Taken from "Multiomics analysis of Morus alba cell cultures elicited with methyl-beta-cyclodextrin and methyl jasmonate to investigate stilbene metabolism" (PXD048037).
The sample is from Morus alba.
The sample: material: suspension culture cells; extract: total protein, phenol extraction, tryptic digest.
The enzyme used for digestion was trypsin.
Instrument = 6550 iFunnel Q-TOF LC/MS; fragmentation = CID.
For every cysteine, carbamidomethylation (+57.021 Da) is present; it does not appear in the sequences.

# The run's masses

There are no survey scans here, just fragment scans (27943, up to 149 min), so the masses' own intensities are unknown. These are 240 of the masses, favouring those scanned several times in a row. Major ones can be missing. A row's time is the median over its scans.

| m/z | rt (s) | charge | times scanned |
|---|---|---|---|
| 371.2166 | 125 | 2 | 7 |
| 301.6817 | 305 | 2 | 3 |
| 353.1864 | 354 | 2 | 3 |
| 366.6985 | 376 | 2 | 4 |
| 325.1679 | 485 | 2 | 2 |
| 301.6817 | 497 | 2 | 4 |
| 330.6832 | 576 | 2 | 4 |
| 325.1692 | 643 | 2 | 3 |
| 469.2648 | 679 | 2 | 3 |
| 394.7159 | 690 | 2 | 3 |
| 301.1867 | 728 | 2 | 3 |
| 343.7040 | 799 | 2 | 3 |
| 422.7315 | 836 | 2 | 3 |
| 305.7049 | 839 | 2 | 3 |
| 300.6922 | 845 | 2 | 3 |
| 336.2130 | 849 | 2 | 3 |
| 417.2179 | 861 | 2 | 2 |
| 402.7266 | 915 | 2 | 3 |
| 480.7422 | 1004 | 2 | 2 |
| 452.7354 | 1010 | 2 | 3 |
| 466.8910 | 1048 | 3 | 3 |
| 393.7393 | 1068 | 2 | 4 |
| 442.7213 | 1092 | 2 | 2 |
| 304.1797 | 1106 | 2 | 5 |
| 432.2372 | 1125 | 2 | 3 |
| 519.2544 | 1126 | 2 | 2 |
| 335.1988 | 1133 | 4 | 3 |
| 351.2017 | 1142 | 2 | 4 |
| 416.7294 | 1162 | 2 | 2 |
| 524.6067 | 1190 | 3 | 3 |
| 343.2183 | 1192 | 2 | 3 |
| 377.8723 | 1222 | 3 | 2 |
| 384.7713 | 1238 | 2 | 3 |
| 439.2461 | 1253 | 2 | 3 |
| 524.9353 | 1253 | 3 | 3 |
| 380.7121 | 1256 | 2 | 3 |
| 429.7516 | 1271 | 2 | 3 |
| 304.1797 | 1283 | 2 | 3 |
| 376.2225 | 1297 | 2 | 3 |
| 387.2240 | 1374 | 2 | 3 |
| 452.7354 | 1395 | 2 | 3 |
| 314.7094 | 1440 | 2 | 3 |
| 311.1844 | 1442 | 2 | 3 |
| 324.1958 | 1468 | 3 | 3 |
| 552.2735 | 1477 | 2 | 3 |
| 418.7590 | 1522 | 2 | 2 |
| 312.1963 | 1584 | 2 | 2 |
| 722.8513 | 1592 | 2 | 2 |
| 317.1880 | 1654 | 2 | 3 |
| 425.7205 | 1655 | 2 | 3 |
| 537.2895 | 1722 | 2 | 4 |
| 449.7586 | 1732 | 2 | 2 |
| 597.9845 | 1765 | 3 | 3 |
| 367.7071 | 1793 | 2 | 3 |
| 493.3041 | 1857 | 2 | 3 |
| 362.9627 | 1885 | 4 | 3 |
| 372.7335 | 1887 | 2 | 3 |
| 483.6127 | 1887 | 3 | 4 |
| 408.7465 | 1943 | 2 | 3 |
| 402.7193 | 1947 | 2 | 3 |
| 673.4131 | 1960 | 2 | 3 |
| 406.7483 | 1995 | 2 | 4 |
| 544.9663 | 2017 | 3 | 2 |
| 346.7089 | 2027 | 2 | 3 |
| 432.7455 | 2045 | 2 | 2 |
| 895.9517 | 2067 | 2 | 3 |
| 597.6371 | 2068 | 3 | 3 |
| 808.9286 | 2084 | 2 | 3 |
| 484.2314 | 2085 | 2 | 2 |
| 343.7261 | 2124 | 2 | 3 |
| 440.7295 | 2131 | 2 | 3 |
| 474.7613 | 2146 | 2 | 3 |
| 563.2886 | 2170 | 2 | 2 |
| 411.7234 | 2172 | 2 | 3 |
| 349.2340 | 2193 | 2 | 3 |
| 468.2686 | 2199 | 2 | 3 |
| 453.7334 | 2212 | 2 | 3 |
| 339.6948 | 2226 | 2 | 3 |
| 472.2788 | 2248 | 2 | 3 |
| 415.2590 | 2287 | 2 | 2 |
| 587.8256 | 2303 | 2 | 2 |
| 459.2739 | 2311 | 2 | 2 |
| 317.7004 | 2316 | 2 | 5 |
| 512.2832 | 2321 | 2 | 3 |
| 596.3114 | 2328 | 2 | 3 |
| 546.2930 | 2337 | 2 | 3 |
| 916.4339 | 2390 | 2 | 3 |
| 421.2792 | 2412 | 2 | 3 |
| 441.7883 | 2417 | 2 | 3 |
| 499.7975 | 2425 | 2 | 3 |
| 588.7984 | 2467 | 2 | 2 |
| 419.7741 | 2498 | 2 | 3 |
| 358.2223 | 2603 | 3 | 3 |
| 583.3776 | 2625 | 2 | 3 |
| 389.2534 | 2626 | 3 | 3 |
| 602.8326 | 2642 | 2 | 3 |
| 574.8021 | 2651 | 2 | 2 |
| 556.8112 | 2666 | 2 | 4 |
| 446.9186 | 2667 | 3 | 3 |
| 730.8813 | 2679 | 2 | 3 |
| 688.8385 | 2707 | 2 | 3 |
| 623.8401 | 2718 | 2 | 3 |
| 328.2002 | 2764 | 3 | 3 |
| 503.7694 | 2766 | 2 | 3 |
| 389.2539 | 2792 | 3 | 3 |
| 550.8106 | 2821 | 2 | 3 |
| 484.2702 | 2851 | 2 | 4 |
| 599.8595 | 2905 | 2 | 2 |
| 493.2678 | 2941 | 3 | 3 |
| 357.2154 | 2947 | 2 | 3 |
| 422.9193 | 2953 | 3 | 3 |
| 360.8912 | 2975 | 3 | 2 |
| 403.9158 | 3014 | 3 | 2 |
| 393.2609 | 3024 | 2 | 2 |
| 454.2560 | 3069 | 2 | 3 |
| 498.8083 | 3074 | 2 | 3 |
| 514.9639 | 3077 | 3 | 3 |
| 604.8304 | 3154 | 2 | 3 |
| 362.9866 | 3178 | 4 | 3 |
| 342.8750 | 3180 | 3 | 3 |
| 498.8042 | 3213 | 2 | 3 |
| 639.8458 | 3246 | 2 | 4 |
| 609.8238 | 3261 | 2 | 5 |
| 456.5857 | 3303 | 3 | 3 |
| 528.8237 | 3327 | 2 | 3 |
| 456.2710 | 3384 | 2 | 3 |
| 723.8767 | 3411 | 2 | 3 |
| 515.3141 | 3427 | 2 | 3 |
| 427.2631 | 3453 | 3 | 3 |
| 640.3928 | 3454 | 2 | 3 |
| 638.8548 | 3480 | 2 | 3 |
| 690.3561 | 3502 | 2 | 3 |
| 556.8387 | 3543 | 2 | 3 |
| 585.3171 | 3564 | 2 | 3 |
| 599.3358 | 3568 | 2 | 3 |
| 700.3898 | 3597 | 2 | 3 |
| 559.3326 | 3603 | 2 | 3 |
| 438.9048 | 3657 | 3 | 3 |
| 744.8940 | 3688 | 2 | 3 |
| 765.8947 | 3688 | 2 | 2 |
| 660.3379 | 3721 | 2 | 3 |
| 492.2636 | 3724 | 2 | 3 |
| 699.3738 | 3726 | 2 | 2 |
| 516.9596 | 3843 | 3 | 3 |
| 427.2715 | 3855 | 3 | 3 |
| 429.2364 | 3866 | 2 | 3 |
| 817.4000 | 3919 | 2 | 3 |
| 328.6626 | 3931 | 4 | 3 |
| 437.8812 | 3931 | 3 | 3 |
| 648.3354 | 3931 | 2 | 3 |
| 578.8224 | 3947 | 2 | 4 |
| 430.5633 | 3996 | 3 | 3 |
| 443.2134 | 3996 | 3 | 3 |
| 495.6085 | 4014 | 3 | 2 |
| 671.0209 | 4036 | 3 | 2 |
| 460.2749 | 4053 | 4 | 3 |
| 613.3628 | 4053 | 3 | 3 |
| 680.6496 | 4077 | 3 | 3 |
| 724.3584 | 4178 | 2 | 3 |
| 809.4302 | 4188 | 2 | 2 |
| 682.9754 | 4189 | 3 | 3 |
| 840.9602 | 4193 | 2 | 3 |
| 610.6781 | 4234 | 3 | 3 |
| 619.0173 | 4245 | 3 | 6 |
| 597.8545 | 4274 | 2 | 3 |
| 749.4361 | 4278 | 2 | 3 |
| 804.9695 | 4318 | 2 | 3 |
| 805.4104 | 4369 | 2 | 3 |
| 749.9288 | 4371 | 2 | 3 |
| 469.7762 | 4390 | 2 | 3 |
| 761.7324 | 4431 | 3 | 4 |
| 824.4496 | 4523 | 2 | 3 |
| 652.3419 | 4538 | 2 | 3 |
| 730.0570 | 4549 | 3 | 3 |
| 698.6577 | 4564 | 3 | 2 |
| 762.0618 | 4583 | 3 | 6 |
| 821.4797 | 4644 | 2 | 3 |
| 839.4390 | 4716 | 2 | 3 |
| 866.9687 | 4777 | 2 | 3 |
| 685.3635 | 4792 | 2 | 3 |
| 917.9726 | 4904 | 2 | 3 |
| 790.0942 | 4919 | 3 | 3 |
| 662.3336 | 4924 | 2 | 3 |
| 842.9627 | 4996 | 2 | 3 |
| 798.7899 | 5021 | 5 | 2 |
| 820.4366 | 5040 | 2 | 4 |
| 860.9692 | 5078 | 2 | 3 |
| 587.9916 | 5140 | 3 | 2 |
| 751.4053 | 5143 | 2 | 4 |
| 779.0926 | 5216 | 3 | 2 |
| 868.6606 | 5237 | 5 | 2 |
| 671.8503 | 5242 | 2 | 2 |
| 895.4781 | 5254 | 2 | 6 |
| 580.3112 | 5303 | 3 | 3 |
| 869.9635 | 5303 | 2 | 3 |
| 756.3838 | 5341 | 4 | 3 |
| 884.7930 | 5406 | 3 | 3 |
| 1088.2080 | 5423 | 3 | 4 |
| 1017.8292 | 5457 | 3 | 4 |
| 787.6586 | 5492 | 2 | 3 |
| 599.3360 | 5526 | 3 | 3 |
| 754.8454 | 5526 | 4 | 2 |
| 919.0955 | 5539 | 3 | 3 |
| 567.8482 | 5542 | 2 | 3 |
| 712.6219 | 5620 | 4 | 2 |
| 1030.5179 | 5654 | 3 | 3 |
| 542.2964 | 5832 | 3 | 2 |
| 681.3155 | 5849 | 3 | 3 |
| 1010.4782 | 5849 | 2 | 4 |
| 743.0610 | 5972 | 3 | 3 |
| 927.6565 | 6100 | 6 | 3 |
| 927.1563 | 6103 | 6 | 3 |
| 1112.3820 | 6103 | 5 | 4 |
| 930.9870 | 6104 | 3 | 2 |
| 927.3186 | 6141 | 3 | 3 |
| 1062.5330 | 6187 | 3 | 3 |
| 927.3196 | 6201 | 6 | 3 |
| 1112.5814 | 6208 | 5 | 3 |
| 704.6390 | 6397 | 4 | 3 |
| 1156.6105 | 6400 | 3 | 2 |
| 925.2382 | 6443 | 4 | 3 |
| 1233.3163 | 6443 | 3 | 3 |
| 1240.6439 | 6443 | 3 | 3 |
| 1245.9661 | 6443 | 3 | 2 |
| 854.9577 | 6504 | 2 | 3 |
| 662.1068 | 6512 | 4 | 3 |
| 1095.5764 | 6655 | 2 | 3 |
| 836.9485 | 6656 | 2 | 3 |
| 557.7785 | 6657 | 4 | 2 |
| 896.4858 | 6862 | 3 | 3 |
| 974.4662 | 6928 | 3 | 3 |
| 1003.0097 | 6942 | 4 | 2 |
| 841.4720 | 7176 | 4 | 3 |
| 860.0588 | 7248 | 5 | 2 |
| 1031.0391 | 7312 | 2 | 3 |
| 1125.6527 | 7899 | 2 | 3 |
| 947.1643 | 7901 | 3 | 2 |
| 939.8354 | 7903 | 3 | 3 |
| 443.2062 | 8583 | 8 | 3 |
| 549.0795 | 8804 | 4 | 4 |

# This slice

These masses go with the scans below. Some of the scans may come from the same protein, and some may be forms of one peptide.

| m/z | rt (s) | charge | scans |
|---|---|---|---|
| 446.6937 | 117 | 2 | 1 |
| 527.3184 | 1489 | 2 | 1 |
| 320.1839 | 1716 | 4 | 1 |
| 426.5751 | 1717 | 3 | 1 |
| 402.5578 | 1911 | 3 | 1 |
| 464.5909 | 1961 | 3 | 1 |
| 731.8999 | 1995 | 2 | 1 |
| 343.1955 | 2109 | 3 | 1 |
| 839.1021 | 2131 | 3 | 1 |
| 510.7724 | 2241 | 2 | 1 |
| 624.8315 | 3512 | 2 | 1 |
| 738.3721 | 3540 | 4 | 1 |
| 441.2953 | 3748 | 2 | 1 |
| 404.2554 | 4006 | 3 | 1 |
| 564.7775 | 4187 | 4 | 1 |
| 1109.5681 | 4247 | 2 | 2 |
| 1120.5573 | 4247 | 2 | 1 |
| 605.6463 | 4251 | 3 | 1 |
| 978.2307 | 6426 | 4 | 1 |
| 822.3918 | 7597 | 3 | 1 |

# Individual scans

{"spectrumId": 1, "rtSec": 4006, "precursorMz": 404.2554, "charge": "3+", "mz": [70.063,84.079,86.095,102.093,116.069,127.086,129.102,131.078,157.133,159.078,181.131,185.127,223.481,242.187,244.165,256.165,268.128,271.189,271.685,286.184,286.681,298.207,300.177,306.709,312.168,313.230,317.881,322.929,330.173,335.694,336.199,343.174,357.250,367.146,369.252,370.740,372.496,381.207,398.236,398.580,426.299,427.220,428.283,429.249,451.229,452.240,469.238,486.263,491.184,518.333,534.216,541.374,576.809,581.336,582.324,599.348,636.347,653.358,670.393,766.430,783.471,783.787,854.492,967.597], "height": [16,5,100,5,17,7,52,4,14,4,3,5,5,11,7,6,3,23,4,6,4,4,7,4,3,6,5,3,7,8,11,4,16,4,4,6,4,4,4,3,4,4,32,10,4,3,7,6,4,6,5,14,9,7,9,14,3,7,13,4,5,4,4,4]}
Match: [Carbamyl]-SAKVGLALALKP
Reliability: about even, 55%
Runners-up: SAK[Carbamyl]VGLALALKP (less likely, 20%); another sequence or form (less likely, 25%)
Localization is not certain.
Peak identities, taking the likeliest candidate: 116.069 y1; 244.165 y2; 357.250 y3; 428.283 y4; 541.374 y5; 271.189 y5 2+; 306.709 y6 2+; 330.173 b3; 429.249 b4; 486.263 b5; 599.348 b6; 300.177 b6 2+; 670.393 b7; 335.694 b7 2+; 783.471 b8; 967.597 b10; 312.168 b3-H2O; 469.238 b5-NH3; 581.336 b6-H2O; 582.324 b6-NH3; 653.358 b7-NH3; 398.580 p-NH3 3+; 157.133 internal LA-CO; 185.127 internal LA; 242.187 internal LK; 256.165 internal ALA; 70.063 imm(P); 86.095 imm(L/I)

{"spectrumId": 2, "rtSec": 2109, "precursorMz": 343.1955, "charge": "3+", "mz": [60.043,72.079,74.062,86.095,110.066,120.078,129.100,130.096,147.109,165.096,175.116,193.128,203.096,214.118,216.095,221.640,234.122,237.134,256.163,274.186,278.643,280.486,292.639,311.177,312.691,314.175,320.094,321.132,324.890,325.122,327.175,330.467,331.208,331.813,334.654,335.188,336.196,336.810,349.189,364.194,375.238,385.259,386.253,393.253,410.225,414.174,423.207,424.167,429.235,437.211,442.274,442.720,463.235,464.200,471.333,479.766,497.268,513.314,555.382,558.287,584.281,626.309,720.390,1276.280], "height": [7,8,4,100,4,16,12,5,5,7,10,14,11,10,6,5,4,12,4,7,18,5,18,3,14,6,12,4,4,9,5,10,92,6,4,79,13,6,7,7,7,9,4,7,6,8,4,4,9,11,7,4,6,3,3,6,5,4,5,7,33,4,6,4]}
Match: AVHEFLGVR
Reliability: almost certain, 99%
Runners-up: none close
Peak identities: 175.116 y1; 274.186 y2; 331.208 y3; 720.390 y6; 429.235 y7 2+; 437.211 b4; 584.281 b5; 349.189 b6 2+; 237.134 internal VH; 414.174 internal HEF; 72.079 imm(V); 86.095 imm(L/I); 120.078 imm(F)

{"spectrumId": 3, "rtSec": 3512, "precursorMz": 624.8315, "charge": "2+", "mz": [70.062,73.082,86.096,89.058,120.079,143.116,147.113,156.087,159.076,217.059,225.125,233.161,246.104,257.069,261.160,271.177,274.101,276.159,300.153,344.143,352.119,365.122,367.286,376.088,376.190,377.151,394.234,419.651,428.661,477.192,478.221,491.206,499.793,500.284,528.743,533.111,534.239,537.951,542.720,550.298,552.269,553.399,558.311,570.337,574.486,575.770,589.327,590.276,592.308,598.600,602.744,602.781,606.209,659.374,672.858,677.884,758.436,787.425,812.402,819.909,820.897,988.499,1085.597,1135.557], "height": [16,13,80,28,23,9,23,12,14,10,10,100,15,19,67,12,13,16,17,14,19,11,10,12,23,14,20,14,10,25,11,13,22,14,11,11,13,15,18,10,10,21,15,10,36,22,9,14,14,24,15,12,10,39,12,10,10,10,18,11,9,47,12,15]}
Match: LFDDVAAQLEK
Reliability: almost certain, 99%
Runners-up: none close
Peak identities: 147.113 y1; 276.159 y2; 659.374 y6; 758.436 y7; 988.499 y9; 1135.557 y10; 261.160 b2; 376.190 b3; 491.206 b4; 590.276 b5; 233.161 a2; 86.096 imm(L/I); 120.079 imm(F)

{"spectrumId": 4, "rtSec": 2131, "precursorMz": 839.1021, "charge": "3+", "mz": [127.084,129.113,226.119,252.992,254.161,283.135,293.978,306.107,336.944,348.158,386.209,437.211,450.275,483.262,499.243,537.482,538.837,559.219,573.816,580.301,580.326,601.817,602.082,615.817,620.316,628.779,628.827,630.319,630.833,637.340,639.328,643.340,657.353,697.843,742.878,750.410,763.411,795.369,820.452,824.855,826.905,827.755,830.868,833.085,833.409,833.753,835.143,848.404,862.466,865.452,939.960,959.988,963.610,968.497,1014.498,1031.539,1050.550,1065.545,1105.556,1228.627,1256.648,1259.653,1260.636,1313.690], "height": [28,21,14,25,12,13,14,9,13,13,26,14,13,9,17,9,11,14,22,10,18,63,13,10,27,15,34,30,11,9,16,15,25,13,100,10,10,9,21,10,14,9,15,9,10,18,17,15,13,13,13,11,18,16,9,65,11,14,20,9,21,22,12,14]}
Match: RPPVQNAGPNPQGPPGSNIGPPPNR
Reliability: almost certain, 99%
Runners-up: none close
Peak identities: 386.209 y3; 483.262 y4; 580.326 y5; 637.340 y6; 1105.556 y11; 601.817 y12 2+; 1259.653 y13; 630.319 y13 2+; 742.878 y15 2+; 254.161 b2; 450.275 b4; 763.411 b7; 820.452 b8; 1031.539 b10; 1256.648 b12; 628.827 b12 2+; 1313.690 b13; 968.497 b20 2+; 1065.545 b22 2+; 620.316 y6-NH3; 1014.498 b10-NH3; 959.988 b20-NH3 2+; 129.113 a1; 833.085 p-H2O 3+; 226.119 internal PQ; 437.211 internal PNPQ

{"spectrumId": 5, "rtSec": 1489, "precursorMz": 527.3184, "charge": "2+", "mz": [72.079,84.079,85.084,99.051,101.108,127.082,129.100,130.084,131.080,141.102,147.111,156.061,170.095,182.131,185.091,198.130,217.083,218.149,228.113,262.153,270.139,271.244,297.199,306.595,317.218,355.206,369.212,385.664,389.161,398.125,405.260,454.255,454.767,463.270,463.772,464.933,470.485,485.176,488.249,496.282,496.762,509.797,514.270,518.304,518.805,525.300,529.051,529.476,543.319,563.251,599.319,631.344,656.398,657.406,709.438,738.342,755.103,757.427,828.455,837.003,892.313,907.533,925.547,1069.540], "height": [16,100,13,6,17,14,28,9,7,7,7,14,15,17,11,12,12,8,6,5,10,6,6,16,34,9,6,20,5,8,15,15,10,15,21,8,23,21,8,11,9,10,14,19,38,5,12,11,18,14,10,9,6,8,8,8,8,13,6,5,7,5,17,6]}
Match: KPATLPEVAK
Reliability: almost certain, 99%
Runners-up: none close
Peak identities: 147.111 y1; 218.149 y2; 317.218 y3; 543.319 y5; 656.398 y6; 925.547 y9; 463.270 y9 2+; 369.212 b7 2+; 907.533 b9; 130.084 y1-NH3; 525.300 y5-H2O; 101.108 a1; 518.304 p-H2O 2+; 518.805 p-NH3 2+; 72.079 imm(V)

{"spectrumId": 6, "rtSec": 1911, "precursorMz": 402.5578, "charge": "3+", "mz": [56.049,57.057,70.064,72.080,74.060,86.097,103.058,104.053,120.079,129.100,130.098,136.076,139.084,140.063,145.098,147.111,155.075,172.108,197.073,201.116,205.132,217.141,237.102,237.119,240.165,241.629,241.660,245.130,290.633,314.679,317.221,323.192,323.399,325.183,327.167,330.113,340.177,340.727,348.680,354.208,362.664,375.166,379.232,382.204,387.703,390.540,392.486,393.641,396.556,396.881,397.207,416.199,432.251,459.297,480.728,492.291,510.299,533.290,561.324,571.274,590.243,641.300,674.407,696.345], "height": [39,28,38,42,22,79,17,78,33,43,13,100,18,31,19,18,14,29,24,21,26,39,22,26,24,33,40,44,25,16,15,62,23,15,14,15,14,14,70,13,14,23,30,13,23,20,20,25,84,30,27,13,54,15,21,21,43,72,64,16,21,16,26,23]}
Match: GKGPGLYTDIGK
Reliability: highly likely, 90%
Runners-up: none close
Peak identities: 147.111 y1; 74.060 y1 2+; 317.221 y3; 432.251 y4; 533.290 y5; 696.345 y6; 348.680 y6 2+; 510.299 b6; 387.703 b8 2+; 129.100 y1-H2O; 492.291 b6-H2O; 396.556 p-H2O 3+; 396.881 p-NH3 3+; 325.183 internal GPGL; 70.064 imm(P); 86.097 imm(L/I); 136.076 imm(Y)

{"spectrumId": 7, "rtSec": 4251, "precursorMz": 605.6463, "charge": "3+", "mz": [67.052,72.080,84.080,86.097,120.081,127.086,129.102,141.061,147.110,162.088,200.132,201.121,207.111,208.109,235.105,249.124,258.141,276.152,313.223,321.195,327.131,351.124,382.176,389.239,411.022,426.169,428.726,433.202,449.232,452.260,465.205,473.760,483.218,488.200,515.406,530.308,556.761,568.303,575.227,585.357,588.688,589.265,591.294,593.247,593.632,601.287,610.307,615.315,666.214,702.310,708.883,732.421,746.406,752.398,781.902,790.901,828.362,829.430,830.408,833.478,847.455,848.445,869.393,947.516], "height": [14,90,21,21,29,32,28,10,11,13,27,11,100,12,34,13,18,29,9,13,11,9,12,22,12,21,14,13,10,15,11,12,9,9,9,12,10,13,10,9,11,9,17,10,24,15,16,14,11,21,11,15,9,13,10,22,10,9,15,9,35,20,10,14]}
Match: SFFTLSGEVDTK[Carbamyl]AIEK
Reliability: highly likely, 85%
Runners-up: another sequence or form (less likely, 15%)
Peak identities: 147.110 y1; 276.152 y2; 389.239 y3; 732.421 y6; 847.455 y7; 473.760 y8 2+; 610.307 y11 2+; 790.901 y14 2+; 235.105 b2; 382.176 b3; 483.218 b4; 869.393 b8; 129.102 y1-H2O; 258.141 y2-H2O; 829.430 y7-H2O; 830.408 y7-NH3; 781.902 y14-H2O 2+; 465.205 b4-H2O; 207.111 a2; 201.121 internal LS; 449.232 internal FTLS; 72.080 imm(V); 84.080 imm(K-NH3); 86.097 imm(L/I); 120.081 imm(F)

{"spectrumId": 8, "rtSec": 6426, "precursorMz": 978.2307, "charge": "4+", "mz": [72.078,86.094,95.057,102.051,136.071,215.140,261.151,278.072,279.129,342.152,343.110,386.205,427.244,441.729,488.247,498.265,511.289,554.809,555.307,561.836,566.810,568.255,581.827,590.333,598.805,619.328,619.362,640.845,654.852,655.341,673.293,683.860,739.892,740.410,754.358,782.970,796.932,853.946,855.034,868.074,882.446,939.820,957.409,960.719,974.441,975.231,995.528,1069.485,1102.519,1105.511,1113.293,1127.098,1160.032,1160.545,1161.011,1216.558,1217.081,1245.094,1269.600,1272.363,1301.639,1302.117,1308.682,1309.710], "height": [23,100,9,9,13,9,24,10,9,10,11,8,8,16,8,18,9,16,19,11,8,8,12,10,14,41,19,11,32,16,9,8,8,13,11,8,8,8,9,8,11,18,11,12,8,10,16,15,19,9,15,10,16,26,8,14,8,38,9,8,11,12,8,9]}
Match: IGHFVEAQILEAIGIDYVDESEVLTVADEENHINK
Reliability: highly likely, 90%
Runners-up: none close
Peak identities: 261.151 y2; 511.289 y4; 1069.485 y9; 1269.600 y11; 1102.519 y19 2+; 1160.032 y20 2+; 1216.558 y21 2+; 1245.094 y22 2+; 1301.639 y23 2+; 868.074 y23 3+; 882.446 b8; 441.729 b8 2+; 995.528 b9; 498.265 b9 2+; 554.809 b10 2+; 619.328 b11 2+; 1308.682 b12; 654.852 b12 2+; 739.892 b14 2+; 853.946 b16 2+; 215.140 internal LT; 342.152 internal GHF; 72.078 imm(V); 86.094 imm(L/I); 555.307 b10 2+ 13C

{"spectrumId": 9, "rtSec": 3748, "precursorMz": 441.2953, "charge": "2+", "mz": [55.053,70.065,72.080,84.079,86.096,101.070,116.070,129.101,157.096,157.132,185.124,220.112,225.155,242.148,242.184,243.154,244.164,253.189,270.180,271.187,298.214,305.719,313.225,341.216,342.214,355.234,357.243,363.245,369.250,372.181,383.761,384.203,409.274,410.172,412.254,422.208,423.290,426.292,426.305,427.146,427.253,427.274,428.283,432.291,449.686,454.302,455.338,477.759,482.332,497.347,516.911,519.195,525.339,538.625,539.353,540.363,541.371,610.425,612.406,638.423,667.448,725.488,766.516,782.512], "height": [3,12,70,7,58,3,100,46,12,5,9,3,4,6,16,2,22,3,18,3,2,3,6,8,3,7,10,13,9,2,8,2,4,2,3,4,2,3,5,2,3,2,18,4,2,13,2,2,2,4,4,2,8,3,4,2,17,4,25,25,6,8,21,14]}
Match: VGLALALKP
Reliability: almost certain, 99%
Runners-up: none close
Peak identities: 116.070 y1; 244.164 y2; 357.243 y3; 428.283 y4; 541.371 y5; 271.187 y5 2+; 612.406 y6; 725.488 y7; 363.245 y7 2+; 782.512 y8; 157.096 b2; 270.180 b3; 341.216 b4; 454.302 b5; 525.339 b6; 638.423 b7; 766.516 b8; 383.761 b8 2+; 129.101 a2; 242.184 a3; 426.305 a5; 610.425 a7; 432.291 p-H2O 2+; 242.148 internal GLA; 298.214 internal LAL; 355.234 internal GLAL; 369.250 internal LALA; 70.065 imm(P); 72.080 imm(V); 86.096 imm(L/I)

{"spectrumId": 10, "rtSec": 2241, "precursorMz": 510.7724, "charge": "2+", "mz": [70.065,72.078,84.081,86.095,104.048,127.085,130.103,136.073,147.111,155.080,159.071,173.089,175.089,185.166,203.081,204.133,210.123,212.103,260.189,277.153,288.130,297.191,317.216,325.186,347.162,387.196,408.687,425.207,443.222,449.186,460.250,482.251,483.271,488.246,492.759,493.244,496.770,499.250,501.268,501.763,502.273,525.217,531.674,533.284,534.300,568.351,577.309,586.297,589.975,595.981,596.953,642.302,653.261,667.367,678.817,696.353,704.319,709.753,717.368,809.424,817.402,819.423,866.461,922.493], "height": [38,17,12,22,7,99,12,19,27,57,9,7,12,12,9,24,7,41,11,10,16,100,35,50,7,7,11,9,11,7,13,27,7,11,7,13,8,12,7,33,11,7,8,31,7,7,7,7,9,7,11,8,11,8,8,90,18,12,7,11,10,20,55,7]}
Compared with scan 6, the neutral mass is about 185.12 Da lighter. The peaks in common include that scan's y1, y3, y5 and y6. Shifted by that mass: scan 6's b6 to 325.186 (b4 here).
Match: GPGLYTDIGK
Reliability: almost certain, 99%
Runners-up: none close
Peak identities: 147.111 y1; 204.133 y2; 317.216 y3; 533.284 y5; 696.353 y6; 809.424 y7; 866.461 y8; 482.251 y9 2+; 155.080 b2; 212.103 b3; 325.186 b4; 488.246 b5; 704.319 b7; 817.402 b8; 127.085 a2; 297.191 a4; 460.250 a5; 501.763 p-H2O 2+; 277.153 internal LY; 70.065 imm(P); 84.081 imm(K-NH3); 86.095 imm(L/I); 136.073 imm(Y)

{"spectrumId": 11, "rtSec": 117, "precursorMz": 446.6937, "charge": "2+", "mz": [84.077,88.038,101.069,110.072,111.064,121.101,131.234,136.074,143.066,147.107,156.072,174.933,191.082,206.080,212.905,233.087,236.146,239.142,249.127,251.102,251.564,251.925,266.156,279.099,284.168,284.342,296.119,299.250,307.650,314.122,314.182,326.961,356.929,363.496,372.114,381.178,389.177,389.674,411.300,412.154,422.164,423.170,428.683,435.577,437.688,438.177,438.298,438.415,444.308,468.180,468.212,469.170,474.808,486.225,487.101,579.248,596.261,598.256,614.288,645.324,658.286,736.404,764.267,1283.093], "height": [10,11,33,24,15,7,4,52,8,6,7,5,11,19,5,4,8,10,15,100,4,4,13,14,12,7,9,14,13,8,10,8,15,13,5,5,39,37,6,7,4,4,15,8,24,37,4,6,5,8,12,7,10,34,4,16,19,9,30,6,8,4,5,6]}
Match: DYQSDHK
Reliability: highly likely, 85%
Runners-up: another sequence or form (less likely, 15%)
Peak identities: 284.168 y2; 486.225 y4; 614.288 y5; 307.650 y5 2+; 389.177 y6 2+; 279.099 b2; 468.212 y4-H2O; 88.038 a1; 251.102 a2; 437.688 p-H2O 2+; 438.177 p-NH3 2+; 468.180 internal QSDH; 110.072 imm(H); 136.074 imm(Y)

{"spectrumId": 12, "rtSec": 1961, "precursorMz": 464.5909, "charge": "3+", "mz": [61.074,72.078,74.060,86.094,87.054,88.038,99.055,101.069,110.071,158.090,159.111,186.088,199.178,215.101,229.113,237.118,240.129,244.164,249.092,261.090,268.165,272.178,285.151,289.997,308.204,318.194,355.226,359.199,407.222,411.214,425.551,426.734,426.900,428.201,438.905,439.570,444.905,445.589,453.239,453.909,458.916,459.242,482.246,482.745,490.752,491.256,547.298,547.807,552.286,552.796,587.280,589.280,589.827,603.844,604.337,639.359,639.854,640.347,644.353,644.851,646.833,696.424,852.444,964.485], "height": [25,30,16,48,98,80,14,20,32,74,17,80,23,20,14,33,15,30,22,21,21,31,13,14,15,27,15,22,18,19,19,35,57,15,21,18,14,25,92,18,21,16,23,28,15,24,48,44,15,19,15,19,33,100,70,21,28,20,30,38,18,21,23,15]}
Match: NALIQHEWRPK
Reliability: almost certain, 99%
Runners-up: none close
Peak identities: 74.060 y1 2+; 244.164 y2; 852.444 y6; 426.734 y6 2+; 490.752 y7 2+; 547.298 y8 2+; 603.844 y9 2+; 639.359 y10 2+; 186.088 b2; 482.246 y7-NH3 2+; 87.054 a1; 158.090 a2; 458.916 p-NH3 3+; 86.094 imm(L/I); 110.071 imm(H); 482.745 y7-NH3 2+ 13C

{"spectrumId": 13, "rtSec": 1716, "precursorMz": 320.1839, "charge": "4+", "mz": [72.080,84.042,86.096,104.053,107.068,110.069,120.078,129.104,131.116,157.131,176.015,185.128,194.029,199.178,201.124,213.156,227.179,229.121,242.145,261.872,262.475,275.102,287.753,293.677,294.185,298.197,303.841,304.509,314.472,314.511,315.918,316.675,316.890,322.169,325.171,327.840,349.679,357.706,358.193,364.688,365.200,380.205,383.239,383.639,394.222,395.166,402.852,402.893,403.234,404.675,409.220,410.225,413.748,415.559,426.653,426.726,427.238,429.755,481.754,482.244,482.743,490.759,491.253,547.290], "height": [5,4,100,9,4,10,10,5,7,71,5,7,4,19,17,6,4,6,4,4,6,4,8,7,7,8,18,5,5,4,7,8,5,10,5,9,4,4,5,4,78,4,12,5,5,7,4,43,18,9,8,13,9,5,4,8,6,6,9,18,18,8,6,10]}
Against scan 12, this peptide measures about 114.04 Da lighter. Shared peaks include that scan's y6 2+, y7 2+ and y8 2+.
Match: ALIQHEWRPK
Reliability: highly likely, 95%
Runners-up: none close
Peak identities: 293.677 y4 2+; 358.193 y5 2+; 426.726 y6 2+; 490.759 y7 2+; 547.290 y8 2+; 365.200 y8 3+; 402.893 y9 3+; 185.128 b2; 383.239 y3-NH3; 349.679 y5-NH3 2+; 481.754 y7-H2O 2+; 482.244 y7-NH3 2+; 157.131 a2; 395.166 internal QHE; 86.096 imm(L/I); 110.069 imm(H); 482.743 y7-NH3 2+ 13C

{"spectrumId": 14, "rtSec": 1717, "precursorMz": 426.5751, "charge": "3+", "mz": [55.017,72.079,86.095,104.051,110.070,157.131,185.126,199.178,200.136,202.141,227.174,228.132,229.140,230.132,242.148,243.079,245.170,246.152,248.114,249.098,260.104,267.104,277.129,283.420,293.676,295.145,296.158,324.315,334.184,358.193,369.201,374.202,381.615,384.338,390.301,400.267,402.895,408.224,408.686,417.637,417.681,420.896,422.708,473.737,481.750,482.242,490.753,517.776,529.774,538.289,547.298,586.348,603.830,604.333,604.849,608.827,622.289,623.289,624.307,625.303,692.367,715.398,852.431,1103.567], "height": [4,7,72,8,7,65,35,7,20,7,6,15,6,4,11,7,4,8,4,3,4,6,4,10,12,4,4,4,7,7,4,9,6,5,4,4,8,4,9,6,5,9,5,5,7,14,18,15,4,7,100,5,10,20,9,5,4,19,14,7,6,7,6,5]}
The same neutral mass as scan 13, in a different charge state and at about the same time. Recurring here: that scan's b2, y4 2+, y5 2+, y7 2+, y8 2+ and y9 3+.
Match: ALIQHEWRPK
Reliability: almost certain, 99%
Runners-up: none close
Peak identities: 400.267 y3; 586.348 y4; 293.676 y4 2+; 715.398 y5; 358.193 y5 2+; 852.431 y6; 490.753 y7 2+; 547.298 y8 2+; 603.830 y9 2+; 402.895 y9 3+; 185.126 b2; 692.367 b6; 517.776 b8 2+; 481.750 y7-H2O 2+; 482.242 y7-NH3 2+; 538.289 y8-H2O 2+; 157.131 a2; 420.896 p-NH3 3+; 199.178 internal LI-CO; 227.174 internal LI; 242.148 internal IQ; 86.095 imm(L/I); 110.070 imm(H)

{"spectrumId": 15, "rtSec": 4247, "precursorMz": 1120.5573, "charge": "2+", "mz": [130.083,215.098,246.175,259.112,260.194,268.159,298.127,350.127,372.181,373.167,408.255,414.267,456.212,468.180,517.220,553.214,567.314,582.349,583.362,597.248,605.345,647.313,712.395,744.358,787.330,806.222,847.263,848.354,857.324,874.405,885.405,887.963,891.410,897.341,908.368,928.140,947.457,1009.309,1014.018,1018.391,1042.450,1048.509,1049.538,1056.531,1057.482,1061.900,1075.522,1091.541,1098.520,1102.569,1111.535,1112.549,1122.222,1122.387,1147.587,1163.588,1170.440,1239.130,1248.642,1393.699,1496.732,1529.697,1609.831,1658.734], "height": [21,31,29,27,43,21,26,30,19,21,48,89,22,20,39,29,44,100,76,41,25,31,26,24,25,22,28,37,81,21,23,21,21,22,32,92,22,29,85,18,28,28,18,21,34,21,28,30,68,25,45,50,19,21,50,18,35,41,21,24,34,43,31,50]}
Match: VDTNSNLFTTVTVDEPAPGLK, carrying a sodium ion in place of a proton (+21.982 Da) at an undetermined site
Reliability: highly likely, 90%
Runners-up: none close
Peak identities: 260.194 y2; 414.267 y4; 582.349 y6; 1048.509 y10; 1147.587 y11; 1248.642 y12; 1496.732 y14; 1609.831 y15; 215.098 b2; 517.220 b5; 891.410 b8; 1529.697 b14; 1658.734 b15; 130.083 y1-NH3; 1111.535 p-H2O 2+

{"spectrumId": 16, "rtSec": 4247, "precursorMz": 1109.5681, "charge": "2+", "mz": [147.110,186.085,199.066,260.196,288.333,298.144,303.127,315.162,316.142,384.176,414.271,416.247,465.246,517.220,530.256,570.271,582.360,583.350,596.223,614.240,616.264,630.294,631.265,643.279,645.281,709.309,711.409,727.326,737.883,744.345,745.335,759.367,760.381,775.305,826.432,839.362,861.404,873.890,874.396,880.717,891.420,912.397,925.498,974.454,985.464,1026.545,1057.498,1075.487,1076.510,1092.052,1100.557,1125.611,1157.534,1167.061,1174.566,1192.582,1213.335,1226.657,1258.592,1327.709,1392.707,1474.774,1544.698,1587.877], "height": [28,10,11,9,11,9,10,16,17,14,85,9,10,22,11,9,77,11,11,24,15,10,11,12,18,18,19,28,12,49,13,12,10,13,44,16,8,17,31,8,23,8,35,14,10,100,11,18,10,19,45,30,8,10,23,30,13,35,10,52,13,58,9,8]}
Relative to scan 15, this peptide measures about 21.98 Da lighter. Shared peaks include scan 15's b5, b8, y2, y4 and y6. Moved by the same mass: scan 15's y10 to 1026.545, y11 to 1125.611, y12 to 1226.657, y14 to 1474.774, y15 to 1587.877.
Match: VDTNSNLFTTVTVDEPAPGLK
Reliability: almost certain, 99%
Runners-up: none close
Peak identities: 147.110 y1; 260.196 y2; 414.271 y4; 582.360 y6; 711.409 y7; 826.432 y8; 925.498 y9; 1026.545 y10; 1125.611 y11; 1226.657 y12; 1327.709 y13; 1474.774 y14; 737.883 y14 2+; 1587.877 y15; 517.220 b5; 631.265 b6; 744.345 b7; 891.420 b8; 1192.582 b11; 1392.707 b13; 614.240 b6-NH3; 727.326 b7-NH3; 874.396 b8-NH3; 974.454 b9-H2O; 1174.566 b11-H2O; 1100.557 p-H2O 2+; 303.127 internal TNS

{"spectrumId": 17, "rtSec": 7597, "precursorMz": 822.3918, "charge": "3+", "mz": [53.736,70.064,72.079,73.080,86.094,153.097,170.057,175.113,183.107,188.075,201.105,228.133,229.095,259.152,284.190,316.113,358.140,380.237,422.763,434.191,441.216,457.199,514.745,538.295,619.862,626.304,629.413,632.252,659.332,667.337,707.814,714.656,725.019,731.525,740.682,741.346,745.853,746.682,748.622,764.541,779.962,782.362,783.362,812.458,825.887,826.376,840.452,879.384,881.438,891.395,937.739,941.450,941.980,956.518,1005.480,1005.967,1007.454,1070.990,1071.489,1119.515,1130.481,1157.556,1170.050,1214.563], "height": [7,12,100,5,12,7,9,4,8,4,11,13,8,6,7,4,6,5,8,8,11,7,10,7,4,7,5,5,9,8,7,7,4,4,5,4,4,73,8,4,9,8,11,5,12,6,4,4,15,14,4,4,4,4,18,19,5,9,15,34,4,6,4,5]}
Match: AGVPMEVMGLMLGEFVDEYTVR and a sodium ion in place of a proton (+21.982 Da), position not fixed by the fragments
Reliability: about even, 40%
Runners-up: another sequence or form (about even, 60%)
Peak identities: 538.295 y4; 667.337 y5; 782.362 y6; 881.438 y7; 441.216 y7 2+; 1157.556 y9; 1214.563 y10; 1005.480 y17 2+; 1070.990 y18 2+; 1119.515 y19 2+; 746.682 y19 3+; 228.133 b3; 1007.454 b10; 70.064 imm(P); 72.079 imm(V); 86.094 imm(L/I); 1071.489 y18 2+ 13C

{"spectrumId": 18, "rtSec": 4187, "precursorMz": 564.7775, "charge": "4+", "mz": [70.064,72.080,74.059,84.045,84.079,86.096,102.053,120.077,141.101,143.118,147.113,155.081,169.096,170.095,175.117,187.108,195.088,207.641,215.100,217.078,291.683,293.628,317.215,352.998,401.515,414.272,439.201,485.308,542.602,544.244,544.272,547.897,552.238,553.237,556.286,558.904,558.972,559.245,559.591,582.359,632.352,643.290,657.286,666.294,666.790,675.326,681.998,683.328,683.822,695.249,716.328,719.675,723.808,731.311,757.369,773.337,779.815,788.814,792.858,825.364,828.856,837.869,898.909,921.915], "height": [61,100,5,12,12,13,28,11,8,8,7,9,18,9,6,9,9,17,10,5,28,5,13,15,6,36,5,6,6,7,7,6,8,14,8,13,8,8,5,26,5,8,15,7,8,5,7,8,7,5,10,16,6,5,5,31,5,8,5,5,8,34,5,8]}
Match: VDTNSNLFTTVTVDEPAPGLK plus a potassium ion in place of a proton (+37.956 Da), site not determined
Reliability: about even, 40%
Runners-up: another sequence or form (about even, 60%)
Peak identities: 147.113 y1; 74.059 y1 2+; 317.215 y3; 414.272 y4; 207.641 y4 2+; 485.308 y5; 582.359 y6; 291.683 y6 2+; 683.328 y13 2+; 215.100 b2; 187.108 a2; 141.101 internal PA-CO; 155.081 internal PG; 169.096 internal PA; 70.064 imm(P); 72.080 imm(V); 84.045 imm(E-H2O); 84.079 imm(K-NH3); 86.096 imm(L/I); 102.053 imm(E)

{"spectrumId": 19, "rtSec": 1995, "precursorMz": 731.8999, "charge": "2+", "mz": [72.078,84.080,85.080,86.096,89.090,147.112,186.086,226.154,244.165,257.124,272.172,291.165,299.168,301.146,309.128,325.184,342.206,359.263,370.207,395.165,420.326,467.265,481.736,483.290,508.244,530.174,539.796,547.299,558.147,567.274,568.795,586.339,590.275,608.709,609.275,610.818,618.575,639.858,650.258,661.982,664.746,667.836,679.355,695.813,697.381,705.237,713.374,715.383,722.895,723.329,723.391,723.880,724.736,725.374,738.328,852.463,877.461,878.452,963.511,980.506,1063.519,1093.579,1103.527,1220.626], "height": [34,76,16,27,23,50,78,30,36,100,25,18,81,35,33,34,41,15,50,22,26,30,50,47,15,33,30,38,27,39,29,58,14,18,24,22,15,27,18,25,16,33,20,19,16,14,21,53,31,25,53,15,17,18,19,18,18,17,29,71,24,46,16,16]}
Relative to scan 12, this peptide measures about 71.03 Da heavier. Recurring here: that scan's y2, y6 and y8 2+. Shifted by that mass: that scan's b2 to 257.124 (b3 here).
Match: ANALIQHEWRPK
Reliability: almost certain, 99%
Runners-up: none close
Peak identities: 147.112 y1; 244.165 y2; 586.339 y4; 715.383 y5; 852.463 y6; 980.506 y7; 1093.579 y8; 547.299 y8 2+; 186.086 b2; 257.124 b3; 370.207 b4; 483.290 b5; 877.461 b8; 1063.519 b9; 226.154 y2-H2O; 697.381 y5-H2O; 722.895 p-H2O 2+; 723.391 p-NH3 2+; 299.168 internal NAL; 395.165 internal QHE; 84.080 imm(K-NH3); 86.096 imm(L/I)

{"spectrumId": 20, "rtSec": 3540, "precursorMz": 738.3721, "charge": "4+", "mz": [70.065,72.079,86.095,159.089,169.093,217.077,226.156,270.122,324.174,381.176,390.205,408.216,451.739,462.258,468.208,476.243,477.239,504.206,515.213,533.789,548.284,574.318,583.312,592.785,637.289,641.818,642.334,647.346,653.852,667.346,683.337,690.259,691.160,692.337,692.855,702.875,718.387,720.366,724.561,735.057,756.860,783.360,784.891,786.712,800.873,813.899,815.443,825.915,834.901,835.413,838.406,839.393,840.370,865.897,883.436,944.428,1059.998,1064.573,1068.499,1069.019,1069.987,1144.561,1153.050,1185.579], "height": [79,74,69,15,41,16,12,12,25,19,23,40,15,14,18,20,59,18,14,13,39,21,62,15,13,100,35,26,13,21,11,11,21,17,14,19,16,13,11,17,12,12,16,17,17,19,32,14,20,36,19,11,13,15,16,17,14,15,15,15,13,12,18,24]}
Match: KPHTSTADLLTWSETPPADSPAVASGASR
Reliability: almost certain, 99%
Runners-up: none close
Peak identities: 390.205 y4; 477.239 y5; 548.284 y6; 647.346 y7; 324.174 y7 2+; 718.387 y8; 815.443 y9; 408.216 y9 2+; 451.739 y10 2+; 1185.579 y13; 641.818 y14 2+; 692.337 y15 2+; 756.860 y16 2+; 226.156 b2; 838.406 b8; 476.243 b9 2+; 1064.573 b10; 583.312 b11 2+; 834.901 b15 2+; 883.436 b16 2+; 1068.499 b20 2+; 683.337 y15-H2O 2+; 574.318 b11-H2O 2+; 667.346 b12-H2O 2+; 825.915 b15-H2O 2+; 1059.998 b20-NH3 2+; 381.176 internal PPAD; 468.208 internal PPADS; 504.206 internal TWSE; 70.065 imm(P); 72.079 imm(V); 86.095 imm(L/I); 159.089 imm(W)

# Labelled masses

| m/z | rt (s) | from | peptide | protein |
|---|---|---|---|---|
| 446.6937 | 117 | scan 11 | DYQSDHK | Mitochondrial outer membrane protein porin of 34 kDa (W9QZM5) |
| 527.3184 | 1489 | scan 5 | KPATLPEVAK | DUF4057 domain-containing protein (W9S3B2) |
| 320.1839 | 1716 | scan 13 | ALIQHEWRPK | Mitochondrial outer membrane protein porin of 34 kDa (W9QZM5) |
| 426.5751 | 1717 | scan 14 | ALIQHEWRPK | Mitochondrial outer membrane protein porin of 34 kDa (W9QZM5) |
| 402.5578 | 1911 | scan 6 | GKGPGLYTDIGK | Mitochondrial outer membrane protein porin of 34 kDa (W9QZM5) |
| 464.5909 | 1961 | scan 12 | NALIQHEWRPK | Mitochondrial outer membrane protein porin of 34 kDa (W9QZM5) |
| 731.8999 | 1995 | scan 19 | ANALIQHEWRPK | Mitochondrial outer membrane protein porin of 34 kDa (W9QZM5) |
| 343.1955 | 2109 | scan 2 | AVHEFLGVR | Mitochondrial glycoprotein (W9QJN7) |
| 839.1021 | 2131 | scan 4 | RPPVQNAGPNPQGPPGSNIGPPPNR | MORF/ORRM1/DAG-like MORF domain-containing protein (W9S797) |
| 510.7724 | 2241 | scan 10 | GPGLYTDIGK | Mitochondrial outer membrane protein porin of 34 kDa (W9QZM5) |
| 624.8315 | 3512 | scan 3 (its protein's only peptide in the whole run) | LFDDVAAQLEK | Arginine and glutamate-rich protein 1 (W9RJ36) (rests on one peptide) |
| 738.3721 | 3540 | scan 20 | KPHTSTADLLTWSETPPADSPAVASGASR | DUF4057 domain-containing protein (W9S3B2) |
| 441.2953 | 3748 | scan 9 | VGLALALKP | Mitochondrial outer membrane protein porin of 34 kDa (W9QZM5) |
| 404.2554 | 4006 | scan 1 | [Carbamyl]-SAKVGLALALKP (uncertain) | Mitochondrial outer membrane protein porin of 34 kDa (W9QZM5), if the peptide is right |
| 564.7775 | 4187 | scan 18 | VDTNSNLFTTVTVDEPAPGLK with a potassium ion in place of a proton (+37.956 Da); the site is not settled (only a guess) | Mitochondrial outer membrane protein porin of 34 kDa (W9QZM5), if the peptide is right |
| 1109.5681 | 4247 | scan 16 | VDTNSNLFTTVTVDEPAPGLK | Mitochondrial outer membrane protein porin of 34 kDa (W9QZM5) |
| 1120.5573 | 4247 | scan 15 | VDTNSNLFTTVTVDEPAPGLK, carrying a sodium ion in place of a proton (+21.982 Da) at an undetermined site | Mitochondrial outer membrane protein porin of 34 kDa (W9QZM5) |
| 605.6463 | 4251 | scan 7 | SFFTLSGEVDTK[Carbamyl]AIEK | Mitochondrial outer membrane protein porin of 34 kDa (W9QZM5) |
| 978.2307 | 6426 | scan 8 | IGHFVEAQILEAIGIDYVDESEVLTVADEENHINK | pyridoxal 5'-phosphate synthase (glutamine hydrolyzing) (W9RXB1) |
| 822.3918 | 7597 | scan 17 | AGVPMEVMGLMLGEFVDEYTVR and a sodium ion in place of a proton (+21.982 Da), position not fixed by the fragments (only a guess) | 26S proteasome non-ATPase regulatory subunit 14 (W9R085), if the peptide is right |

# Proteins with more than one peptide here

- Scans 5 and 20: 2 peptides of DUF4057 domain-containing protein (L484_021568, W9S3B2, Morus notabilis). These scans cover residues 9-37 and 135-144 of its 296 residues.
- Scans 6, 7, 9, 10, 11, 12, 13, 14, 15, 16 and 19: 9 peptides of Mitochondrial outer membrane protein porin of 34 kDa (L484_001516, W9QZM5, Morus notabilis). These scans cover residues 2-13, 22-28, 71-91, 237-264 and 268-276 of its 276 residues. Scans 1 and 18 may belong here too.